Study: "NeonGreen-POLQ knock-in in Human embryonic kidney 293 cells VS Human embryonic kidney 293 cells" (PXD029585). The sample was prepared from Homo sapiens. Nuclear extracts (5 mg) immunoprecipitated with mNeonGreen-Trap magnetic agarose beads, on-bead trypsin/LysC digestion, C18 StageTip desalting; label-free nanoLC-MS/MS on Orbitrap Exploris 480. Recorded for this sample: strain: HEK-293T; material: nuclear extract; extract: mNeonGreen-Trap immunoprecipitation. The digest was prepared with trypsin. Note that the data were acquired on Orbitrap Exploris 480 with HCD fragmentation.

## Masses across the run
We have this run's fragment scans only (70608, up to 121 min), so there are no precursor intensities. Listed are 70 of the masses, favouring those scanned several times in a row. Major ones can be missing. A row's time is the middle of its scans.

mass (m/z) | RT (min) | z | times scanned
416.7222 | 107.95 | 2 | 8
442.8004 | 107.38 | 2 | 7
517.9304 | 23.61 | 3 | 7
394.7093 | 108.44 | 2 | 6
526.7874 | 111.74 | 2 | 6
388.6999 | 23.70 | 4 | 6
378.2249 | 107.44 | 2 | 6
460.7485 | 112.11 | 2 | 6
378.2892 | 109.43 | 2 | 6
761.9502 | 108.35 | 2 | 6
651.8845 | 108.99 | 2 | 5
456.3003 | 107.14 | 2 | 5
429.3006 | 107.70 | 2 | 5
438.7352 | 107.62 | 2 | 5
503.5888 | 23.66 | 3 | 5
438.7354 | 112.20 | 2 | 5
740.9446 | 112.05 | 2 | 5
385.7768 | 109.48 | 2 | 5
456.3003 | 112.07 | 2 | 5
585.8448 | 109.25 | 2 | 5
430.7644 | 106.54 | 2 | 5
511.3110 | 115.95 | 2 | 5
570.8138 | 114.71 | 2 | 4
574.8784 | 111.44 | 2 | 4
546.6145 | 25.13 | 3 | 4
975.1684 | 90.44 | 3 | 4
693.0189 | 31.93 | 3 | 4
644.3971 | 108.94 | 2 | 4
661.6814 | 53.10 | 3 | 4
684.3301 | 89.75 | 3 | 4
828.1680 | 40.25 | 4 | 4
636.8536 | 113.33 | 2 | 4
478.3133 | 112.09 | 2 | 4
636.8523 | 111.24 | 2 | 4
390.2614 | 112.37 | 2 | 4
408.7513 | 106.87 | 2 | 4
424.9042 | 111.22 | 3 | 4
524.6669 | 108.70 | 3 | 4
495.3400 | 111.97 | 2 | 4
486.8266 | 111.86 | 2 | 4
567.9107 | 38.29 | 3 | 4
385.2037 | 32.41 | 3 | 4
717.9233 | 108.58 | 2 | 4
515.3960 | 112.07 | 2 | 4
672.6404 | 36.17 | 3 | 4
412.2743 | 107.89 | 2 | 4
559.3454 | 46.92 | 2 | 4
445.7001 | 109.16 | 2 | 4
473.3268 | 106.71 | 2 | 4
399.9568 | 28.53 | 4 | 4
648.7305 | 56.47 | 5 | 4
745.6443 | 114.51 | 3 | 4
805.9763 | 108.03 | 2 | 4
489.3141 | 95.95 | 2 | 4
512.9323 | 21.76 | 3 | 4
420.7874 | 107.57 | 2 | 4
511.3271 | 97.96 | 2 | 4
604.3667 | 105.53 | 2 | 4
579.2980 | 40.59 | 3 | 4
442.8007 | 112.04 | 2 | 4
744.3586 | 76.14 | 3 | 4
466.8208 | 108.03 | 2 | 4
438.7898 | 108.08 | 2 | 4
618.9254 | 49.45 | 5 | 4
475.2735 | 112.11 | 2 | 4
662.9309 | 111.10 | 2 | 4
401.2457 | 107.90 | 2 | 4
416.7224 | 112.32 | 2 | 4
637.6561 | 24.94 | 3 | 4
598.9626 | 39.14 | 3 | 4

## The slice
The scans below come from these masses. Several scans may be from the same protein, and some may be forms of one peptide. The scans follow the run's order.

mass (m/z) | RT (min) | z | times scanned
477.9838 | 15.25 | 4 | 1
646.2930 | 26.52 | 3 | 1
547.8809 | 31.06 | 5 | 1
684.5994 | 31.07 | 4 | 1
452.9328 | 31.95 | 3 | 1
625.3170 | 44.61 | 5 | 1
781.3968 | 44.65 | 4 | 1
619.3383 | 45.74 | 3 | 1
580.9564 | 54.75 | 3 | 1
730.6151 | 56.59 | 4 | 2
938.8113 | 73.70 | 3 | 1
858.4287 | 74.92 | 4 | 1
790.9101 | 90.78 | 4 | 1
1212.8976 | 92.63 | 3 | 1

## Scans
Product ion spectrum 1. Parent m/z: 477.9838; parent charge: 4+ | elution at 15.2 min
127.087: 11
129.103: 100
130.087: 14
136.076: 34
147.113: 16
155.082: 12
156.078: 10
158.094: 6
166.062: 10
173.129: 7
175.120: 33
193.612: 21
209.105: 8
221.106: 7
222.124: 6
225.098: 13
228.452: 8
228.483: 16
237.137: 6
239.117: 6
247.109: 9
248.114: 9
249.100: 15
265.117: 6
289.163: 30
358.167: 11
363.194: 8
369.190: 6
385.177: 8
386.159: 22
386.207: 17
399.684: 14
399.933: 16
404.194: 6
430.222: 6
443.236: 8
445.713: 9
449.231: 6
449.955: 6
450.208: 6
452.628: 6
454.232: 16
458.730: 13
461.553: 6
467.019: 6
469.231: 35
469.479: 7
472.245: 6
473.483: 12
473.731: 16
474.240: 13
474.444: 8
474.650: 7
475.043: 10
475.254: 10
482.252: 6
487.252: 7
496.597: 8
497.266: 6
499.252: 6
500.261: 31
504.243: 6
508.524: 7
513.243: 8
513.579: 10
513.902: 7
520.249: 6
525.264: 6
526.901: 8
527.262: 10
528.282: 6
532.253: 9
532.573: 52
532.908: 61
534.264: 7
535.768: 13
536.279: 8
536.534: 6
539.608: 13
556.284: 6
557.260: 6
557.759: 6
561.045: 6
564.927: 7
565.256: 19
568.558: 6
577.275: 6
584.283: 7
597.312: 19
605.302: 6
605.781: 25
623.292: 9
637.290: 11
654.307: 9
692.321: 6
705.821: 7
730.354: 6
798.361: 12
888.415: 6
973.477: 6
Candidate: no reliable match

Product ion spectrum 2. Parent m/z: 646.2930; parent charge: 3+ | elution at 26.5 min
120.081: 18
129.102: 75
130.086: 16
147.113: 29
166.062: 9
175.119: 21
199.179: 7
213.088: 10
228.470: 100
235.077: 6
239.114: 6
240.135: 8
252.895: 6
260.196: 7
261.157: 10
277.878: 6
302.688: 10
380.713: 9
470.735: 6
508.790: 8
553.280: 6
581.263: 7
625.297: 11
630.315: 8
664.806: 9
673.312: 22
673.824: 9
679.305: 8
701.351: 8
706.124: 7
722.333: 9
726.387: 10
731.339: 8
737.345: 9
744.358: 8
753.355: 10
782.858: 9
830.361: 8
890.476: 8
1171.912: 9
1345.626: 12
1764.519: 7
Candidate: no peptide assigned

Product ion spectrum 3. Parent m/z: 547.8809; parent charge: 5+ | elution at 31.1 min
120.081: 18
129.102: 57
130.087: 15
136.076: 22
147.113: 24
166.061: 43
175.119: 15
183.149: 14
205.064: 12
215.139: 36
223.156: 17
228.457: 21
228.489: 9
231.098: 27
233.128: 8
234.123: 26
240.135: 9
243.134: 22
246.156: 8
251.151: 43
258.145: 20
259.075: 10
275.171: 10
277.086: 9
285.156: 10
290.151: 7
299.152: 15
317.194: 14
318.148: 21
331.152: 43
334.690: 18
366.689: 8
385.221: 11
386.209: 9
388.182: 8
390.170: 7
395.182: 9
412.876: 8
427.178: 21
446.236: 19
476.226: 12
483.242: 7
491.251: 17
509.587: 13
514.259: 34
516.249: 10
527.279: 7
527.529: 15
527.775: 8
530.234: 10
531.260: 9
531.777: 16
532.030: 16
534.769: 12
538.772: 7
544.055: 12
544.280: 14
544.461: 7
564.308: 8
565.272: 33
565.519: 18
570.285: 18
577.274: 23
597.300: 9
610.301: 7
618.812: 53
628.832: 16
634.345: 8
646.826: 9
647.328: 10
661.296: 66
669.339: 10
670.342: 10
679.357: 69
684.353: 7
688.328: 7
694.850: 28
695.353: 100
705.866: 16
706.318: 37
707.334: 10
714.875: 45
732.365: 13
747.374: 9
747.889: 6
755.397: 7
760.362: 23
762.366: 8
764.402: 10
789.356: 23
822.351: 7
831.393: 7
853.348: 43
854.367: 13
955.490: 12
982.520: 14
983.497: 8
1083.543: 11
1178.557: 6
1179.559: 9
Candidate: QVRDQQNLPYGVTPASPSGHSQGRR [90%]
Source protein: Serine/threonine-protein kinase MARK2 (MARK2, Q7KZI7)
Fragment matches: y12++ 618.812 | immonium Y 136.076 | y11++ 570.285 | y9++ 491.251 | b9-NH3++ 531.777 | y1 175.119 | y3+++ 130.087 | parent-H2O^5 544.280 | b8 982.520 | y10++ 534.769 | y13++ 669.339 | y15++ 747.374 | y12+++ 412.876 | b8-NH3++ 483.242 | b5-NH3 610.301
Another precursor seems to contribute: LEM[Oxidation]EMEAAR (2+), giving b2 243.134 | y2 246.156 | y3 317.194 | b3 390.170 | y4 446.236 | y5 577.274 | y6 706.318 | y7 853.348

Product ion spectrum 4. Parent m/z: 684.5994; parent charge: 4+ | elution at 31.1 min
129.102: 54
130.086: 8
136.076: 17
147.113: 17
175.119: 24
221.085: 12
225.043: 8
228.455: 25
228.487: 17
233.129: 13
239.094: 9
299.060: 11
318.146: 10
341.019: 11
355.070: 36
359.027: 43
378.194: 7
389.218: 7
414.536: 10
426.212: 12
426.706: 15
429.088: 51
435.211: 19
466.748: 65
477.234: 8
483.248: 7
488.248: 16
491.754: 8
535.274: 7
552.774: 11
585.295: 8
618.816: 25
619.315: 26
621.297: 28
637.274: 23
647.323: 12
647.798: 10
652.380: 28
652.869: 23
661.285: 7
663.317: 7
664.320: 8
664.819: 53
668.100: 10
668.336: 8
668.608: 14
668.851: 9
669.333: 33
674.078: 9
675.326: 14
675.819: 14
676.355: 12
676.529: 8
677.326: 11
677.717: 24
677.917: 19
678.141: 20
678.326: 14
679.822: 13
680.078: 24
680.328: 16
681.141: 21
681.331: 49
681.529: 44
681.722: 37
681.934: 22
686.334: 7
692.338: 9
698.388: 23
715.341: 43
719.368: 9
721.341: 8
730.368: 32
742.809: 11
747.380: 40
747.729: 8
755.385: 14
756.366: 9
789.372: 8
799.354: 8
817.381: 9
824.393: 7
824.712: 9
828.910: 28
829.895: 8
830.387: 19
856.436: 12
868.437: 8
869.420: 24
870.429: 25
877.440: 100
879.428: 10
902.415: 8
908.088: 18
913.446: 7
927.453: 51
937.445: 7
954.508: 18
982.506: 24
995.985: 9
Same neutral mass as scan 3, in a different charge state and at about the same time. The peaks in common include that scan's b8, y1, y3+++, y12++, y13++ and y15++.
Candidate: QVRDQQNLPYGVTPASPSGHSQGRR [90%]
Source protein: Serine/threonine-protein kinase MARK2 (MARK2, Q7KZI7)
Fragment matches: y17++ 877.440 | y15++ 747.380 | y13++ 669.333 | y16++ 828.910 | y12++ iso1 619.315 | y12++ 618.816 | b7 iso1 870.429 | b8 982.506 | y1 175.119 | b7 869.420 | b7++ 435.211 | a8 954.508 | immonium Y 136.076 | parent-NH3++++ 680.328 | int NLPY 488.248 | b7-NH3++ 426.706 | b6 755.385 | b7-H2O++ 426.212 | int PYG 318.146 | y17+++ 585.295 | y17-H2O++ 868.437 | y3+++ 130.086 | b8++ 491.754 | b8-NH3++ 483.248 | b6++ 378.194

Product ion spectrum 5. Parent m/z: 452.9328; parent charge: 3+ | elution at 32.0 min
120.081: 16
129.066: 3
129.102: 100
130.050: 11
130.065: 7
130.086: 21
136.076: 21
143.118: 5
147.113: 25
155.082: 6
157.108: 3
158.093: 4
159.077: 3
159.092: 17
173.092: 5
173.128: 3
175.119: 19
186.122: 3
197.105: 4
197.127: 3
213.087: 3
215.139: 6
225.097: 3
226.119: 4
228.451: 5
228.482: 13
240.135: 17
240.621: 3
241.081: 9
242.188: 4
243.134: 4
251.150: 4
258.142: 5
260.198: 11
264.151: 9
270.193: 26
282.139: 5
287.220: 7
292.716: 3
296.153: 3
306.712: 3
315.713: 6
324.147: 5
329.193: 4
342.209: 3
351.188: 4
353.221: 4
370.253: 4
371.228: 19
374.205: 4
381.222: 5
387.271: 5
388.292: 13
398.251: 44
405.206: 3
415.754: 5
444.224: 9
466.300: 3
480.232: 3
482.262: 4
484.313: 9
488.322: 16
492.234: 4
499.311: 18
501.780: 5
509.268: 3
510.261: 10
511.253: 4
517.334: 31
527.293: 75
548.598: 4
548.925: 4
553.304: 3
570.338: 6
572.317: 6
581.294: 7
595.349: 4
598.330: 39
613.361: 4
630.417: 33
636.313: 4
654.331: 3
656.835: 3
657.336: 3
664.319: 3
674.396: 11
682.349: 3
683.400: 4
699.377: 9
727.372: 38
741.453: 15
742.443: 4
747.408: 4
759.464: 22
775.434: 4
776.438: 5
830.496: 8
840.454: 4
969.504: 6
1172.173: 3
Candidate: RLQEAELEKLK [99%]
Source protein: Homeobox protein MSX-2 (MSX2, P35548) (or a close relative)
Fragment matches: y1-H2O 129.102 | b4 527.293 | b3 398.251 | b5 598.330 | b6 727.372 | y5 630.417 | y4 517.334 | b2 270.193 | y1 147.113 | y6 759.464 | y1-NH3 130.086 | y6-H2O++ 371.228 | int EK-H2O 240.135 | y6-H2O 741.453 | y3 388.292 | y2 260.198 | b4-NH3 510.261 | a6 699.377 | int LEKL 484.313 | b4++ 264.151 | y7 830.496 | b8 969.504 | a5 570.338 | y5++ 315.713 | int EL-CO 215.139 | int EK 258.142 | y7++ 415.754 | b3-NH3 381.222 | y6-NH3 742.443 | int EL 243.134 | b7 840.454 | a3 370.253 | y2-H2O 242.188 | y5-H2O++ 306.712

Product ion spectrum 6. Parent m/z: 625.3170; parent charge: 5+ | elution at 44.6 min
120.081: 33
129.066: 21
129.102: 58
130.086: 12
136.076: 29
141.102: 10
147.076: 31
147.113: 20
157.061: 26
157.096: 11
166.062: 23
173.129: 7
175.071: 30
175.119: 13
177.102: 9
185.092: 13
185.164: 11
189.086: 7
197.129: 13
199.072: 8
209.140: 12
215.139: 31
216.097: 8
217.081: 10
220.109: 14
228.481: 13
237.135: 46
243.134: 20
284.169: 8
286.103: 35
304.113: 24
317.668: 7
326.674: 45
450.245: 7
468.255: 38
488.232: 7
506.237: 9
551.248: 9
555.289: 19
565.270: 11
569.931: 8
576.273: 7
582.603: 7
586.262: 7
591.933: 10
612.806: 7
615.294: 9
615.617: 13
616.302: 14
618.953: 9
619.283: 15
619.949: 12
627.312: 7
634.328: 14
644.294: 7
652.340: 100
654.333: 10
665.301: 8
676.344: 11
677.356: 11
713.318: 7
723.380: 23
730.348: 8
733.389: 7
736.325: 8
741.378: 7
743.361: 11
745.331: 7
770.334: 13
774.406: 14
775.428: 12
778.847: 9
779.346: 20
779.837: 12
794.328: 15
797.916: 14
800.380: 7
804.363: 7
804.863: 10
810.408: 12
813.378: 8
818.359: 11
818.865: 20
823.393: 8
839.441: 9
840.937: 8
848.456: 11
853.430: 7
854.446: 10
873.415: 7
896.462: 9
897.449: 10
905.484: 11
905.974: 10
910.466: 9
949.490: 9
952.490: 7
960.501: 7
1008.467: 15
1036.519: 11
Candidate: SSELEGDTITLKPRPSADLTNSSAPSPSHK [90%]
Source protein: Serine/threonine-protein kinase MARK2 (MARK2, Q7KZI7)
Fragment matches: y6 652.340 | y1-H2O 129.102 | y6++ 326.674 | y4 468.255 | b3-H2O 286.103 | a2 147.076 | b2 175.071 | b2-H2O 157.061 | b3 304.113 | y7 723.380 | y1 147.113 | y5 555.289 | y6-H2O 634.328 | y8 810.408 | y1-NH3 130.086 | b13-H2O++ 677.356 | y9 897.449 | y3-H2O++ 177.102 | y10++ 506.237 | b18++ 949.490 | y2 284.169 | y6-H2O++ 317.668 | y4-H2O 450.245

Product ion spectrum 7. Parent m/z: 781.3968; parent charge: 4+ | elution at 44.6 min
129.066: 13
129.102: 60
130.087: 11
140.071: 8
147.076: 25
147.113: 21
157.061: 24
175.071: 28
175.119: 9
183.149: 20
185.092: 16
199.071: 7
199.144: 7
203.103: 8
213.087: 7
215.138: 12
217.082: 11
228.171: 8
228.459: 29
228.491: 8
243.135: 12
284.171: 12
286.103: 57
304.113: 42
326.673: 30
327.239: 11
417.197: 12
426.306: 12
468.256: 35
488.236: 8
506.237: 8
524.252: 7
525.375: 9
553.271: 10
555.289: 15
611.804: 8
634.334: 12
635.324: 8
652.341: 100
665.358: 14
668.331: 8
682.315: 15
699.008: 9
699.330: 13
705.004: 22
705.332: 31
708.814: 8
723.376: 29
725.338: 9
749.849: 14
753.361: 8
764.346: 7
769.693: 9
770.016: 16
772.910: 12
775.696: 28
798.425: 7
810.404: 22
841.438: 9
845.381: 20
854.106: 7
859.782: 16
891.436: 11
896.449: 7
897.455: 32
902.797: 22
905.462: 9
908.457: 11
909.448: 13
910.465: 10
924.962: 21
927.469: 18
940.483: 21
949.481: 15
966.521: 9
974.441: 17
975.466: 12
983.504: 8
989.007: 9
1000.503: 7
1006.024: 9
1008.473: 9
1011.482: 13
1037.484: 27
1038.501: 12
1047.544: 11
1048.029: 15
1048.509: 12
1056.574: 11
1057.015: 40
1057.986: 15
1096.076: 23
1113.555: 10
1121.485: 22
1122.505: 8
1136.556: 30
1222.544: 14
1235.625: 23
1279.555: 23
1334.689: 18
The same neutral mass as scan 6, at another charge and at about the same time. Shared peaks include scan 6's y2, y4, y5, y6, y6++, y7, y8 and y9.
Candidate: SSELEGDTITLKPRPSADLTNSSAPSPSHK [99%]
Source protein: Serine/threonine-protein kinase MARK2 (MARK2, Q7KZI7)
Fragment matches: y6 652.341 | y1-H2O 129.102 | b3-H2O 286.103 | b3 304.113 | y4 468.256 | y9 897.455 | y6++ 326.673 | y7 723.376 | b2 175.071 | a2 147.076 | b2-H2O 157.061 | y21++ 1096.076 | y26+++ 902.797 | y8 810.404 | y18++ 924.962 | y27+++ 940.483 | y1 147.113 | int PS 185.092 | y25+++ 859.782 | y5 555.289 | b20-NH3++ 1048.029 | b18++ 949.481 | y15++ 749.849 | y10 1011.482 | int EL 243.135 | y6-H2O 634.334 | y2 284.171 | b4 417.197 | int TI 215.138 | y1-NH3 130.087 | b20-H2O++ 1047.544 | int SE 217.082 | b21++ 1113.555 | b19++ 1006.024 | y19++ 989.007 | y6-NH3 635.324 | int PSPSH 506.237 | y28+++ 983.504 | int SE-H2O 199.071

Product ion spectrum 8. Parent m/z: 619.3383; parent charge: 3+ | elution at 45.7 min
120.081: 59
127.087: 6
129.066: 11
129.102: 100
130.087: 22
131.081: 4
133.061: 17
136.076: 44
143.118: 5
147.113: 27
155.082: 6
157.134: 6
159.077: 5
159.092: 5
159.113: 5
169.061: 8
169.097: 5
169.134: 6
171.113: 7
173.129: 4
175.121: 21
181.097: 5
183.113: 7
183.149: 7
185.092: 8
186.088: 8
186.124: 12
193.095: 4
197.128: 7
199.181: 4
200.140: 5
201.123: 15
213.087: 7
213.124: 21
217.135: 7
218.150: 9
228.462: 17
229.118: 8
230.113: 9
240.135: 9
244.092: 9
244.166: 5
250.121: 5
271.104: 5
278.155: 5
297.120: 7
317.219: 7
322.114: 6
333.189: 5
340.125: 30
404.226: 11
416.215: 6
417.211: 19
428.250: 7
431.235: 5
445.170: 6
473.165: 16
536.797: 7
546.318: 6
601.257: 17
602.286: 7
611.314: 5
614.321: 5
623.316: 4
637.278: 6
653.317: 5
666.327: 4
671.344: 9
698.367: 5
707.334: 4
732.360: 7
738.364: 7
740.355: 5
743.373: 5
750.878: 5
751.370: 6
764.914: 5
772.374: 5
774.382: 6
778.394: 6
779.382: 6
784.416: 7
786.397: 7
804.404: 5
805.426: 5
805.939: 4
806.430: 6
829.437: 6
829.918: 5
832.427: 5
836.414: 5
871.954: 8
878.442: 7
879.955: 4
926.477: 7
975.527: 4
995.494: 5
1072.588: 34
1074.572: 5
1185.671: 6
Candidate: IDQEGKIPDETLEKLK [90%]
Source protein: Complex I assembly factor ACAD9, mitochondrial (ACAD9, Q9H845)
Fragment matches: y1-H2O 129.102 | y9 1072.588 | y1 147.113 | y1-NH3 130.087 | a2 201.123 | b6 671.344 | y15++ 871.954 | b2 229.118 | b7 784.416 | y9++ 536.797 | y10 1185.671 | b6-H2O 653.317 | y14-NH3++ 805.939 | y8 975.527

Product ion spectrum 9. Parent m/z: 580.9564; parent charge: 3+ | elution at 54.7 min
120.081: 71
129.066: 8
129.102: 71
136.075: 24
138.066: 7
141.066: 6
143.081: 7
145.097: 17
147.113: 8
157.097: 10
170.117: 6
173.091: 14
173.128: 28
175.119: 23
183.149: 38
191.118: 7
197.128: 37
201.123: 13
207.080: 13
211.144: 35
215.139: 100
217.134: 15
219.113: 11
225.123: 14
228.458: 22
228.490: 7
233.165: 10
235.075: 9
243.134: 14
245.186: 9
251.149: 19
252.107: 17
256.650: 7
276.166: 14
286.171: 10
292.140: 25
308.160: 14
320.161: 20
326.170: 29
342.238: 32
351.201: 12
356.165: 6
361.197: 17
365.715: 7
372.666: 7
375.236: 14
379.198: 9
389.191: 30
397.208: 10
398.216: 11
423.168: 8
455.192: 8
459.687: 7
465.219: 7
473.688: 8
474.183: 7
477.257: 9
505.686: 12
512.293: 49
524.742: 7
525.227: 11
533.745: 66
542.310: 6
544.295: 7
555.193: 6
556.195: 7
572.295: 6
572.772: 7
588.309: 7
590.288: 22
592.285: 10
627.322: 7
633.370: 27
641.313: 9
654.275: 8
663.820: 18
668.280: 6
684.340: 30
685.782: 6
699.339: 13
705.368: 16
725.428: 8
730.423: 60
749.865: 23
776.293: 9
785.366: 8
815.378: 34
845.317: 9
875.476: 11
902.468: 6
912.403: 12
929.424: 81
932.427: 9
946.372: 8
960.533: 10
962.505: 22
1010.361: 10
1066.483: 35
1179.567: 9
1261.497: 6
Candidate: not identified
Several fragments fit a peptide of similar m/z: GVNEDTYSGILDCARK (3+), giving y1 147.113 | b2 157.097 | y4 477.257 | y5 592.285 | y6 705.368 | y8 875.476 | y9 962.505

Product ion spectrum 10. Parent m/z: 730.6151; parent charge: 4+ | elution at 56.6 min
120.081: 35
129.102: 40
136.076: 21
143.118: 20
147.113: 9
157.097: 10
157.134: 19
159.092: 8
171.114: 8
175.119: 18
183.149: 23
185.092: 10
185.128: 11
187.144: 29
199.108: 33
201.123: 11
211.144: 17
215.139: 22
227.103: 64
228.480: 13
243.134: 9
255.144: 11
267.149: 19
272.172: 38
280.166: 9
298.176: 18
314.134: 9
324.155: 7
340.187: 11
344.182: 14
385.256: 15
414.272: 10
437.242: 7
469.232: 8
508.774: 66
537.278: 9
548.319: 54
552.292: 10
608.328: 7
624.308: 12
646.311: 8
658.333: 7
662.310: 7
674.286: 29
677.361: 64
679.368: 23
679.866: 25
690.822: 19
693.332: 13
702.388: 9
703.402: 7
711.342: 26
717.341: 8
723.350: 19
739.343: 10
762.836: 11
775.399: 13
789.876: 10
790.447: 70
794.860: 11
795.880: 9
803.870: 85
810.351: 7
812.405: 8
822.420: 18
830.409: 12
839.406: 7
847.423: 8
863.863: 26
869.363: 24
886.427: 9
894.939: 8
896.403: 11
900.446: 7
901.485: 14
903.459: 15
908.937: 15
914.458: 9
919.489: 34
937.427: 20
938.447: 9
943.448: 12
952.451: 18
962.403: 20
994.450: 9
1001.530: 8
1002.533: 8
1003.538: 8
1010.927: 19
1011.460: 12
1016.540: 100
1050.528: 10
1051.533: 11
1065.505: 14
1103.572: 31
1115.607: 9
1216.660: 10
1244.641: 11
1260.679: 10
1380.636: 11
Candidate: ALQSHSSPEGKEEPEPLSPELEYIPR [99%]
Source protein: Isoform 2 of Probable thioesterase PNKD (PNKD, Q8N490-2) (or a close relative)
Fragment matches: y8 1016.540 | b15++ 803.870 | y6 790.447 | y8++ 508.774 | int PE 227.103 | y5 677.361 | y4 548.319 | y2 272.172 | y7 919.489 | int PE-CO 199.108 | y9 1103.572 | b7 711.342 | int PL-CO 183.149 | immonium Y 136.076 | a2 157.134 | b13++ 690.822 | int PLS 298.176 | y1 175.119 | b18++ 952.451 | int PL 211.144 | y3 385.256 | b17++ 908.937 | b20++ 1065.505 | y7-H2O 901.485 | b7-H2O 693.332 | b18-H2O++ 943.448 | b6 624.308 | b13 1380.636 | b15-H2O++ 794.860 | int EPL 340.187 | y2-NH3 255.144 | int LS 201.123 | b2 185.128 | y9++ 552.292 | int SP 185.092 | int SP-CO 157.097 | b14++ 739.343 | y10 1216.660 | b10 994.450 | b5 537.278 | int SPE 314.134 | int EL 243.134 | int PLS-H2O 280.166 | int PELE 469.232 | int PEP 324.155 | int PEPL 437.242
Another precursor seems to contribute: TIEVLQLQDQGSK (2+), giving y1 147.113 | b2 215.139 | b3 344.182 | y6 662.310 | y7 775.399 | y10 1115.607 | y11 1244.641

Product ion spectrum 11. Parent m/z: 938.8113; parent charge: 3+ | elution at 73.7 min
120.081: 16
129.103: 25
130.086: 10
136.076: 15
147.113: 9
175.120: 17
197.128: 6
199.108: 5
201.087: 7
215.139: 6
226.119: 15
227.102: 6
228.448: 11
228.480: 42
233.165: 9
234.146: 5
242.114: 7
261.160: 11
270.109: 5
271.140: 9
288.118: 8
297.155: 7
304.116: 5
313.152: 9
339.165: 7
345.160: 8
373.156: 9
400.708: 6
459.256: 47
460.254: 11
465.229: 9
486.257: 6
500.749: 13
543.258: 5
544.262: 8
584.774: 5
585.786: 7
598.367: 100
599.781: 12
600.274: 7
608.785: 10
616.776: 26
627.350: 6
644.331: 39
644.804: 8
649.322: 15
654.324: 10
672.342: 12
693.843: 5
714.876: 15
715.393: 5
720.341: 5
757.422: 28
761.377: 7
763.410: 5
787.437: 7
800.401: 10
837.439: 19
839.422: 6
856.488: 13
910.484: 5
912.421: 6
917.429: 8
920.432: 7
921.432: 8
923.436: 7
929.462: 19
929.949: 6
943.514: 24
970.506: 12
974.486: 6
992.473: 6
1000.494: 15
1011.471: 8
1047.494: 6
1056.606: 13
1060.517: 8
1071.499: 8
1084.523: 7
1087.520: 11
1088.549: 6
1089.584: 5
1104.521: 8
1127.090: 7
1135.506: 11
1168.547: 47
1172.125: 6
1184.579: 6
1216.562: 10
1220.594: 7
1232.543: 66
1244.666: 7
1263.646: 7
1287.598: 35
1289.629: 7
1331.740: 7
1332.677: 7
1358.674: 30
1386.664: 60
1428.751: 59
Candidate: IRAEAMQEASEAVPSGMLSVLGQPQSK [99%]
Source protein: Malonyl-CoA-acyl carrier protein transacylase, mitochondrial (MCAT, Q8IVS2)
Fragment matches: b13 1386.664 | y14 1428.751 | y4 459.256 | y6 644.331 | b12 1287.598 | a13 1358.674 | y7 757.422 | y1-H2O 129.103 | y9 943.514 | b8 929.462 | y14++ 714.876 | b9 1000.494 | y8 856.488 | b9++ 500.749 | y10 1056.606 | b6 672.342 | b11-H2O++ 599.781 | b10 1087.520 | b7 800.401 | b11 1216.562 | y1-NH3 130.086 | b11++ 608.785 | int PSGM 373.156 | int PQS 313.152 | b8++ 465.229 | y1 147.113 | int EAS 288.118 | b10++ 544.262 | b11-NH3++ 600.274 | int PSG 242.114 | y12 1244.666 | b7++ 400.708 | b8-NH3 912.421 | int EAS-H2O 270.109 | b13++ 693.843 | y2 234.146

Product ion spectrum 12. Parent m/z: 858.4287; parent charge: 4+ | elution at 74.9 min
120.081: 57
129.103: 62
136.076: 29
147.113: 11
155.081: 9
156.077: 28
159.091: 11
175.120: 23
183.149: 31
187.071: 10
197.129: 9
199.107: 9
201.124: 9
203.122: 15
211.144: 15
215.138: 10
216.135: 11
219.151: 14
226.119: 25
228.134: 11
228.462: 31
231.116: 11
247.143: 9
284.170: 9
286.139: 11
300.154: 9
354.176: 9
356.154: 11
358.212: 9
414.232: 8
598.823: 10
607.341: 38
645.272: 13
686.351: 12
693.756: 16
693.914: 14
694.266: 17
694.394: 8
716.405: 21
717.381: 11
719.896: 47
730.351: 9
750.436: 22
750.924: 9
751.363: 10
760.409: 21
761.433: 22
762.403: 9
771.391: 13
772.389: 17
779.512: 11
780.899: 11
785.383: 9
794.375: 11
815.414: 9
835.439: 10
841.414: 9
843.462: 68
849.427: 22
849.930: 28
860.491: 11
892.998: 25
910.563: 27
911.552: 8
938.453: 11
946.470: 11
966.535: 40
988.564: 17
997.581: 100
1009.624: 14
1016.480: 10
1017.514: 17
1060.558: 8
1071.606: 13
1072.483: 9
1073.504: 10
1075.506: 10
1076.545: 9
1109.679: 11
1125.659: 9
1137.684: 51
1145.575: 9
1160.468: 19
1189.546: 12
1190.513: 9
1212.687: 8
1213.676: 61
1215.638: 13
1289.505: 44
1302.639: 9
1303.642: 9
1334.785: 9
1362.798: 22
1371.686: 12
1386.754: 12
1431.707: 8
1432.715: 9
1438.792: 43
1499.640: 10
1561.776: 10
Candidate: VKEVEDDDDDEPIFVGEISSSKPAISNILNR [90%]
Source protein: Zinc finger protein 280D (ZNF280D, Q6N043)
Fragment matches: y9 997.581 | y16++ 843.462 | immonium F 120.081 | b11 1289.505 | y18++ 966.535 | y17++ 892.998 | y1 175.120 | y14++ 750.436 | y6 716.405 | b10 1160.468 | b2-NH3 211.144 | y20++ 1071.606 | y13 1386.754 | int VGE 286.139 | b13 1499.640 | int GEI 300.154 | int PIF 358.212 | y10 1125.659 | y11 1212.687

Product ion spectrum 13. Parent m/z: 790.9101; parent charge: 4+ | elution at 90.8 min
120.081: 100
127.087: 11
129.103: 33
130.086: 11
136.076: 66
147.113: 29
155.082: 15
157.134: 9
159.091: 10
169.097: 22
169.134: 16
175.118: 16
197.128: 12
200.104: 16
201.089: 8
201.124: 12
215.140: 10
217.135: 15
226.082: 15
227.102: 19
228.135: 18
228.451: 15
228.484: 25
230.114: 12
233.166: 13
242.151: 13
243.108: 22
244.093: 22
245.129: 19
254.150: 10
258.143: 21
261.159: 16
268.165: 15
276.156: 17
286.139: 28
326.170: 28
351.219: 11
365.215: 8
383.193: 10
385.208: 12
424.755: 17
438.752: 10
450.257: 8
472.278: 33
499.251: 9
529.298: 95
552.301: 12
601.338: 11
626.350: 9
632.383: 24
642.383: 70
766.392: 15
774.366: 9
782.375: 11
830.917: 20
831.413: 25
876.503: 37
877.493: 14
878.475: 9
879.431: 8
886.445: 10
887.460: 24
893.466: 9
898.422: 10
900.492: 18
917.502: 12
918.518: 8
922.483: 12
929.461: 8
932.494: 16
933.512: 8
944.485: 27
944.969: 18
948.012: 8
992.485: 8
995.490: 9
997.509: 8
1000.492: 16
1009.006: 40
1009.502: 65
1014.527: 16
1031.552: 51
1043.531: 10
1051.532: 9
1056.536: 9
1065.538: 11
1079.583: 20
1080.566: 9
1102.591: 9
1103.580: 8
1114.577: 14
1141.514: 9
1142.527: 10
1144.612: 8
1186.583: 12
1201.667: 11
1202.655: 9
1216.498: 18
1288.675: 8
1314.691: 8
Candidate: KKEVFPFPEVSQDELNEINQFLGPVEK [99%]
Source protein: Complex I assembly factor ACAD9, mitochondrial (ACAD9, Q9H845)
Fragment matches: immonium F 120.081 | y5 529.298 | y6 642.383 | b17++ iso1 1009.502 | y9 1031.552 | b17++ 1009.006 | b7 876.503 | y4 472.278 | b2++ 129.103 | y1 147.113 | int PEV 326.170 | b16++ 944.485 | b14++ iso1 831.413 | b15++ 887.460 | b5 632.383 | int QD 244.093 | int NQ 243.108 | y2-H2O 258.143 | b14++ 830.917 | int PE 227.102 | int FP 245.129 | y8-NH3 900.492 | int LN 228.135 | y2 276.156 | b17-NH3++ 1000.492 | int PV-CO 169.134 | int FL 261.159 | y9-NH3 1014.527 | int FP-CO 217.135 | b13++ 766.392 | int GP 155.082 | int LGP 268.165 | int FL-CO 233.166 | y8 917.502 | int PV 197.128 | b20++ 1186.583 | b10++ 601.338 | b10 1201.667 | y1-NH3 130.086 | b18++ 1065.538 | int GP-CO 127.087 | int GPVE 383.193 | int GPV 254.150 | b7++ 438.752 | b18-H2O++ 1056.536 | b9 1102.591 | y8-H2O++ 450.257 | b6++ 365.215 | b24+++ 929.461 | b11 1288.675

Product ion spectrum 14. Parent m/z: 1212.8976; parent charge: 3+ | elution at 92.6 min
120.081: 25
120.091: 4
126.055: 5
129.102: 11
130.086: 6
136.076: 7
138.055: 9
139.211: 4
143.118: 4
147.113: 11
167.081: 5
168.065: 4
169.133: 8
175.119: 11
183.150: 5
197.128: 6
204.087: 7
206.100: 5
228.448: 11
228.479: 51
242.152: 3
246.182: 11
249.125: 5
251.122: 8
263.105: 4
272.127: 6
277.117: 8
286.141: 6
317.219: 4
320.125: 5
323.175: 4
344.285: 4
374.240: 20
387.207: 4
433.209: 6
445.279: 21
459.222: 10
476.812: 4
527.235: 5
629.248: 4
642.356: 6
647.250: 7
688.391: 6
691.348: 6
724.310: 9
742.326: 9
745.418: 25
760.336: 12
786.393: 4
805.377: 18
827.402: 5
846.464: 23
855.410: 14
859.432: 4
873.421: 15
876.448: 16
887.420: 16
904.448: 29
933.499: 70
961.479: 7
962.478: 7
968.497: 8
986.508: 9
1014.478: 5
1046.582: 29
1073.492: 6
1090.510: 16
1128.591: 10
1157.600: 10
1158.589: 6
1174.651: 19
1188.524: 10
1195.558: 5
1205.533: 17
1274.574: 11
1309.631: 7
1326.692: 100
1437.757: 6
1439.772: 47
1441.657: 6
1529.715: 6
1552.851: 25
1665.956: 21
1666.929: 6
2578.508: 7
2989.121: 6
Candidate: QMQRFNVGEDCPVFDGLFEFCQLSTGGSVAGAVK [90%]
Source protein: Histone deacetylase 2 (HDAC2, Q92769)
Fragment matches: y11 933.499 | b7 904.448 | y12 1046.582 | y9 745.418 | immonium F 120.081 | y10 846.464 | y5 445.279 | y4 374.240 | y13 1174.651 | b6 805.377 | b10 1205.533 | a7 876.448 | b9 1090.510 | b7-NH3 887.420 | y2 246.182 | y1 147.113 | y1-H2O 129.102 | y13-NH3 1157.600 | int PVFD 459.222 | b10-NH3 1188.524 | b8 iso1 962.478 | b8 961.479 | b9-NH3 1073.492 | y8 688.391 | y1-NH3 130.086 | int VGE 286.141 | int FDGL 433.209 | int FDG 320.125 | b4-NH3 527.235 | y3 317.219

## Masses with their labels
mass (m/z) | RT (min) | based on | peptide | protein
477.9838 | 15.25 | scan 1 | unlabelled | -
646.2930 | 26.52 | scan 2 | unlabelled | -
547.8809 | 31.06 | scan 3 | QVRDQQNLPYGVTPASPSGHSQGRR | MARK2
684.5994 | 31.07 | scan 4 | QVRDQQNLPYGVTPASPSGHSQGRR | MARK2
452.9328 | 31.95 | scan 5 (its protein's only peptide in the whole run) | RLQEAELEKLK | MSX2 (or a close relative) (rests on one peptide)
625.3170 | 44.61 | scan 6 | SSELEGDTITLKPRPSADLTNSSAPSPSHK | MARK2
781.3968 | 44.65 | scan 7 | SSELEGDTITLKPRPSADLTNSSAPSPSHK | MARK2
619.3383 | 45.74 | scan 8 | IDQEGKIPDETLEKLK | ACAD9
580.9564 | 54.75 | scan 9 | unlabelled | -
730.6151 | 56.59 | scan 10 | ALQSHSSPEGKEEPEPLSPELEYIPR | PNKD (or a close relative)
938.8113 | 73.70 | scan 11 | IRAEAMQEASEAVPSGMLSVLGQPQSK | MCAT
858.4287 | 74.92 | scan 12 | VKEVEDDDDDEPIFVGEISSSKPAISNILNR | ZNF280D
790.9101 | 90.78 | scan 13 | KKEVFPFPEVSQDELNEINQFLGPVEK | ACAD9
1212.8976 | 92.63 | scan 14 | QMQRFNVGEDCPVFDGLFEFCQLSTGGSVAGAVK | HDAC2

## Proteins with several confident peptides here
- Scans 3, 4, 6 and 7: 2 peptides of Serine/threonine-protein kinase MARK2 (MARK2, Q7KZI7). These scans cover residues 365-394 and 604-628 of its 788 residues.
- Scans 8 and 13: 2 peptides of Complex I assembly factor ACAD9, mitochondrial (ACAD9, Q9H845). These scans cover residues 50-76 and 87-102 of its 621 residues.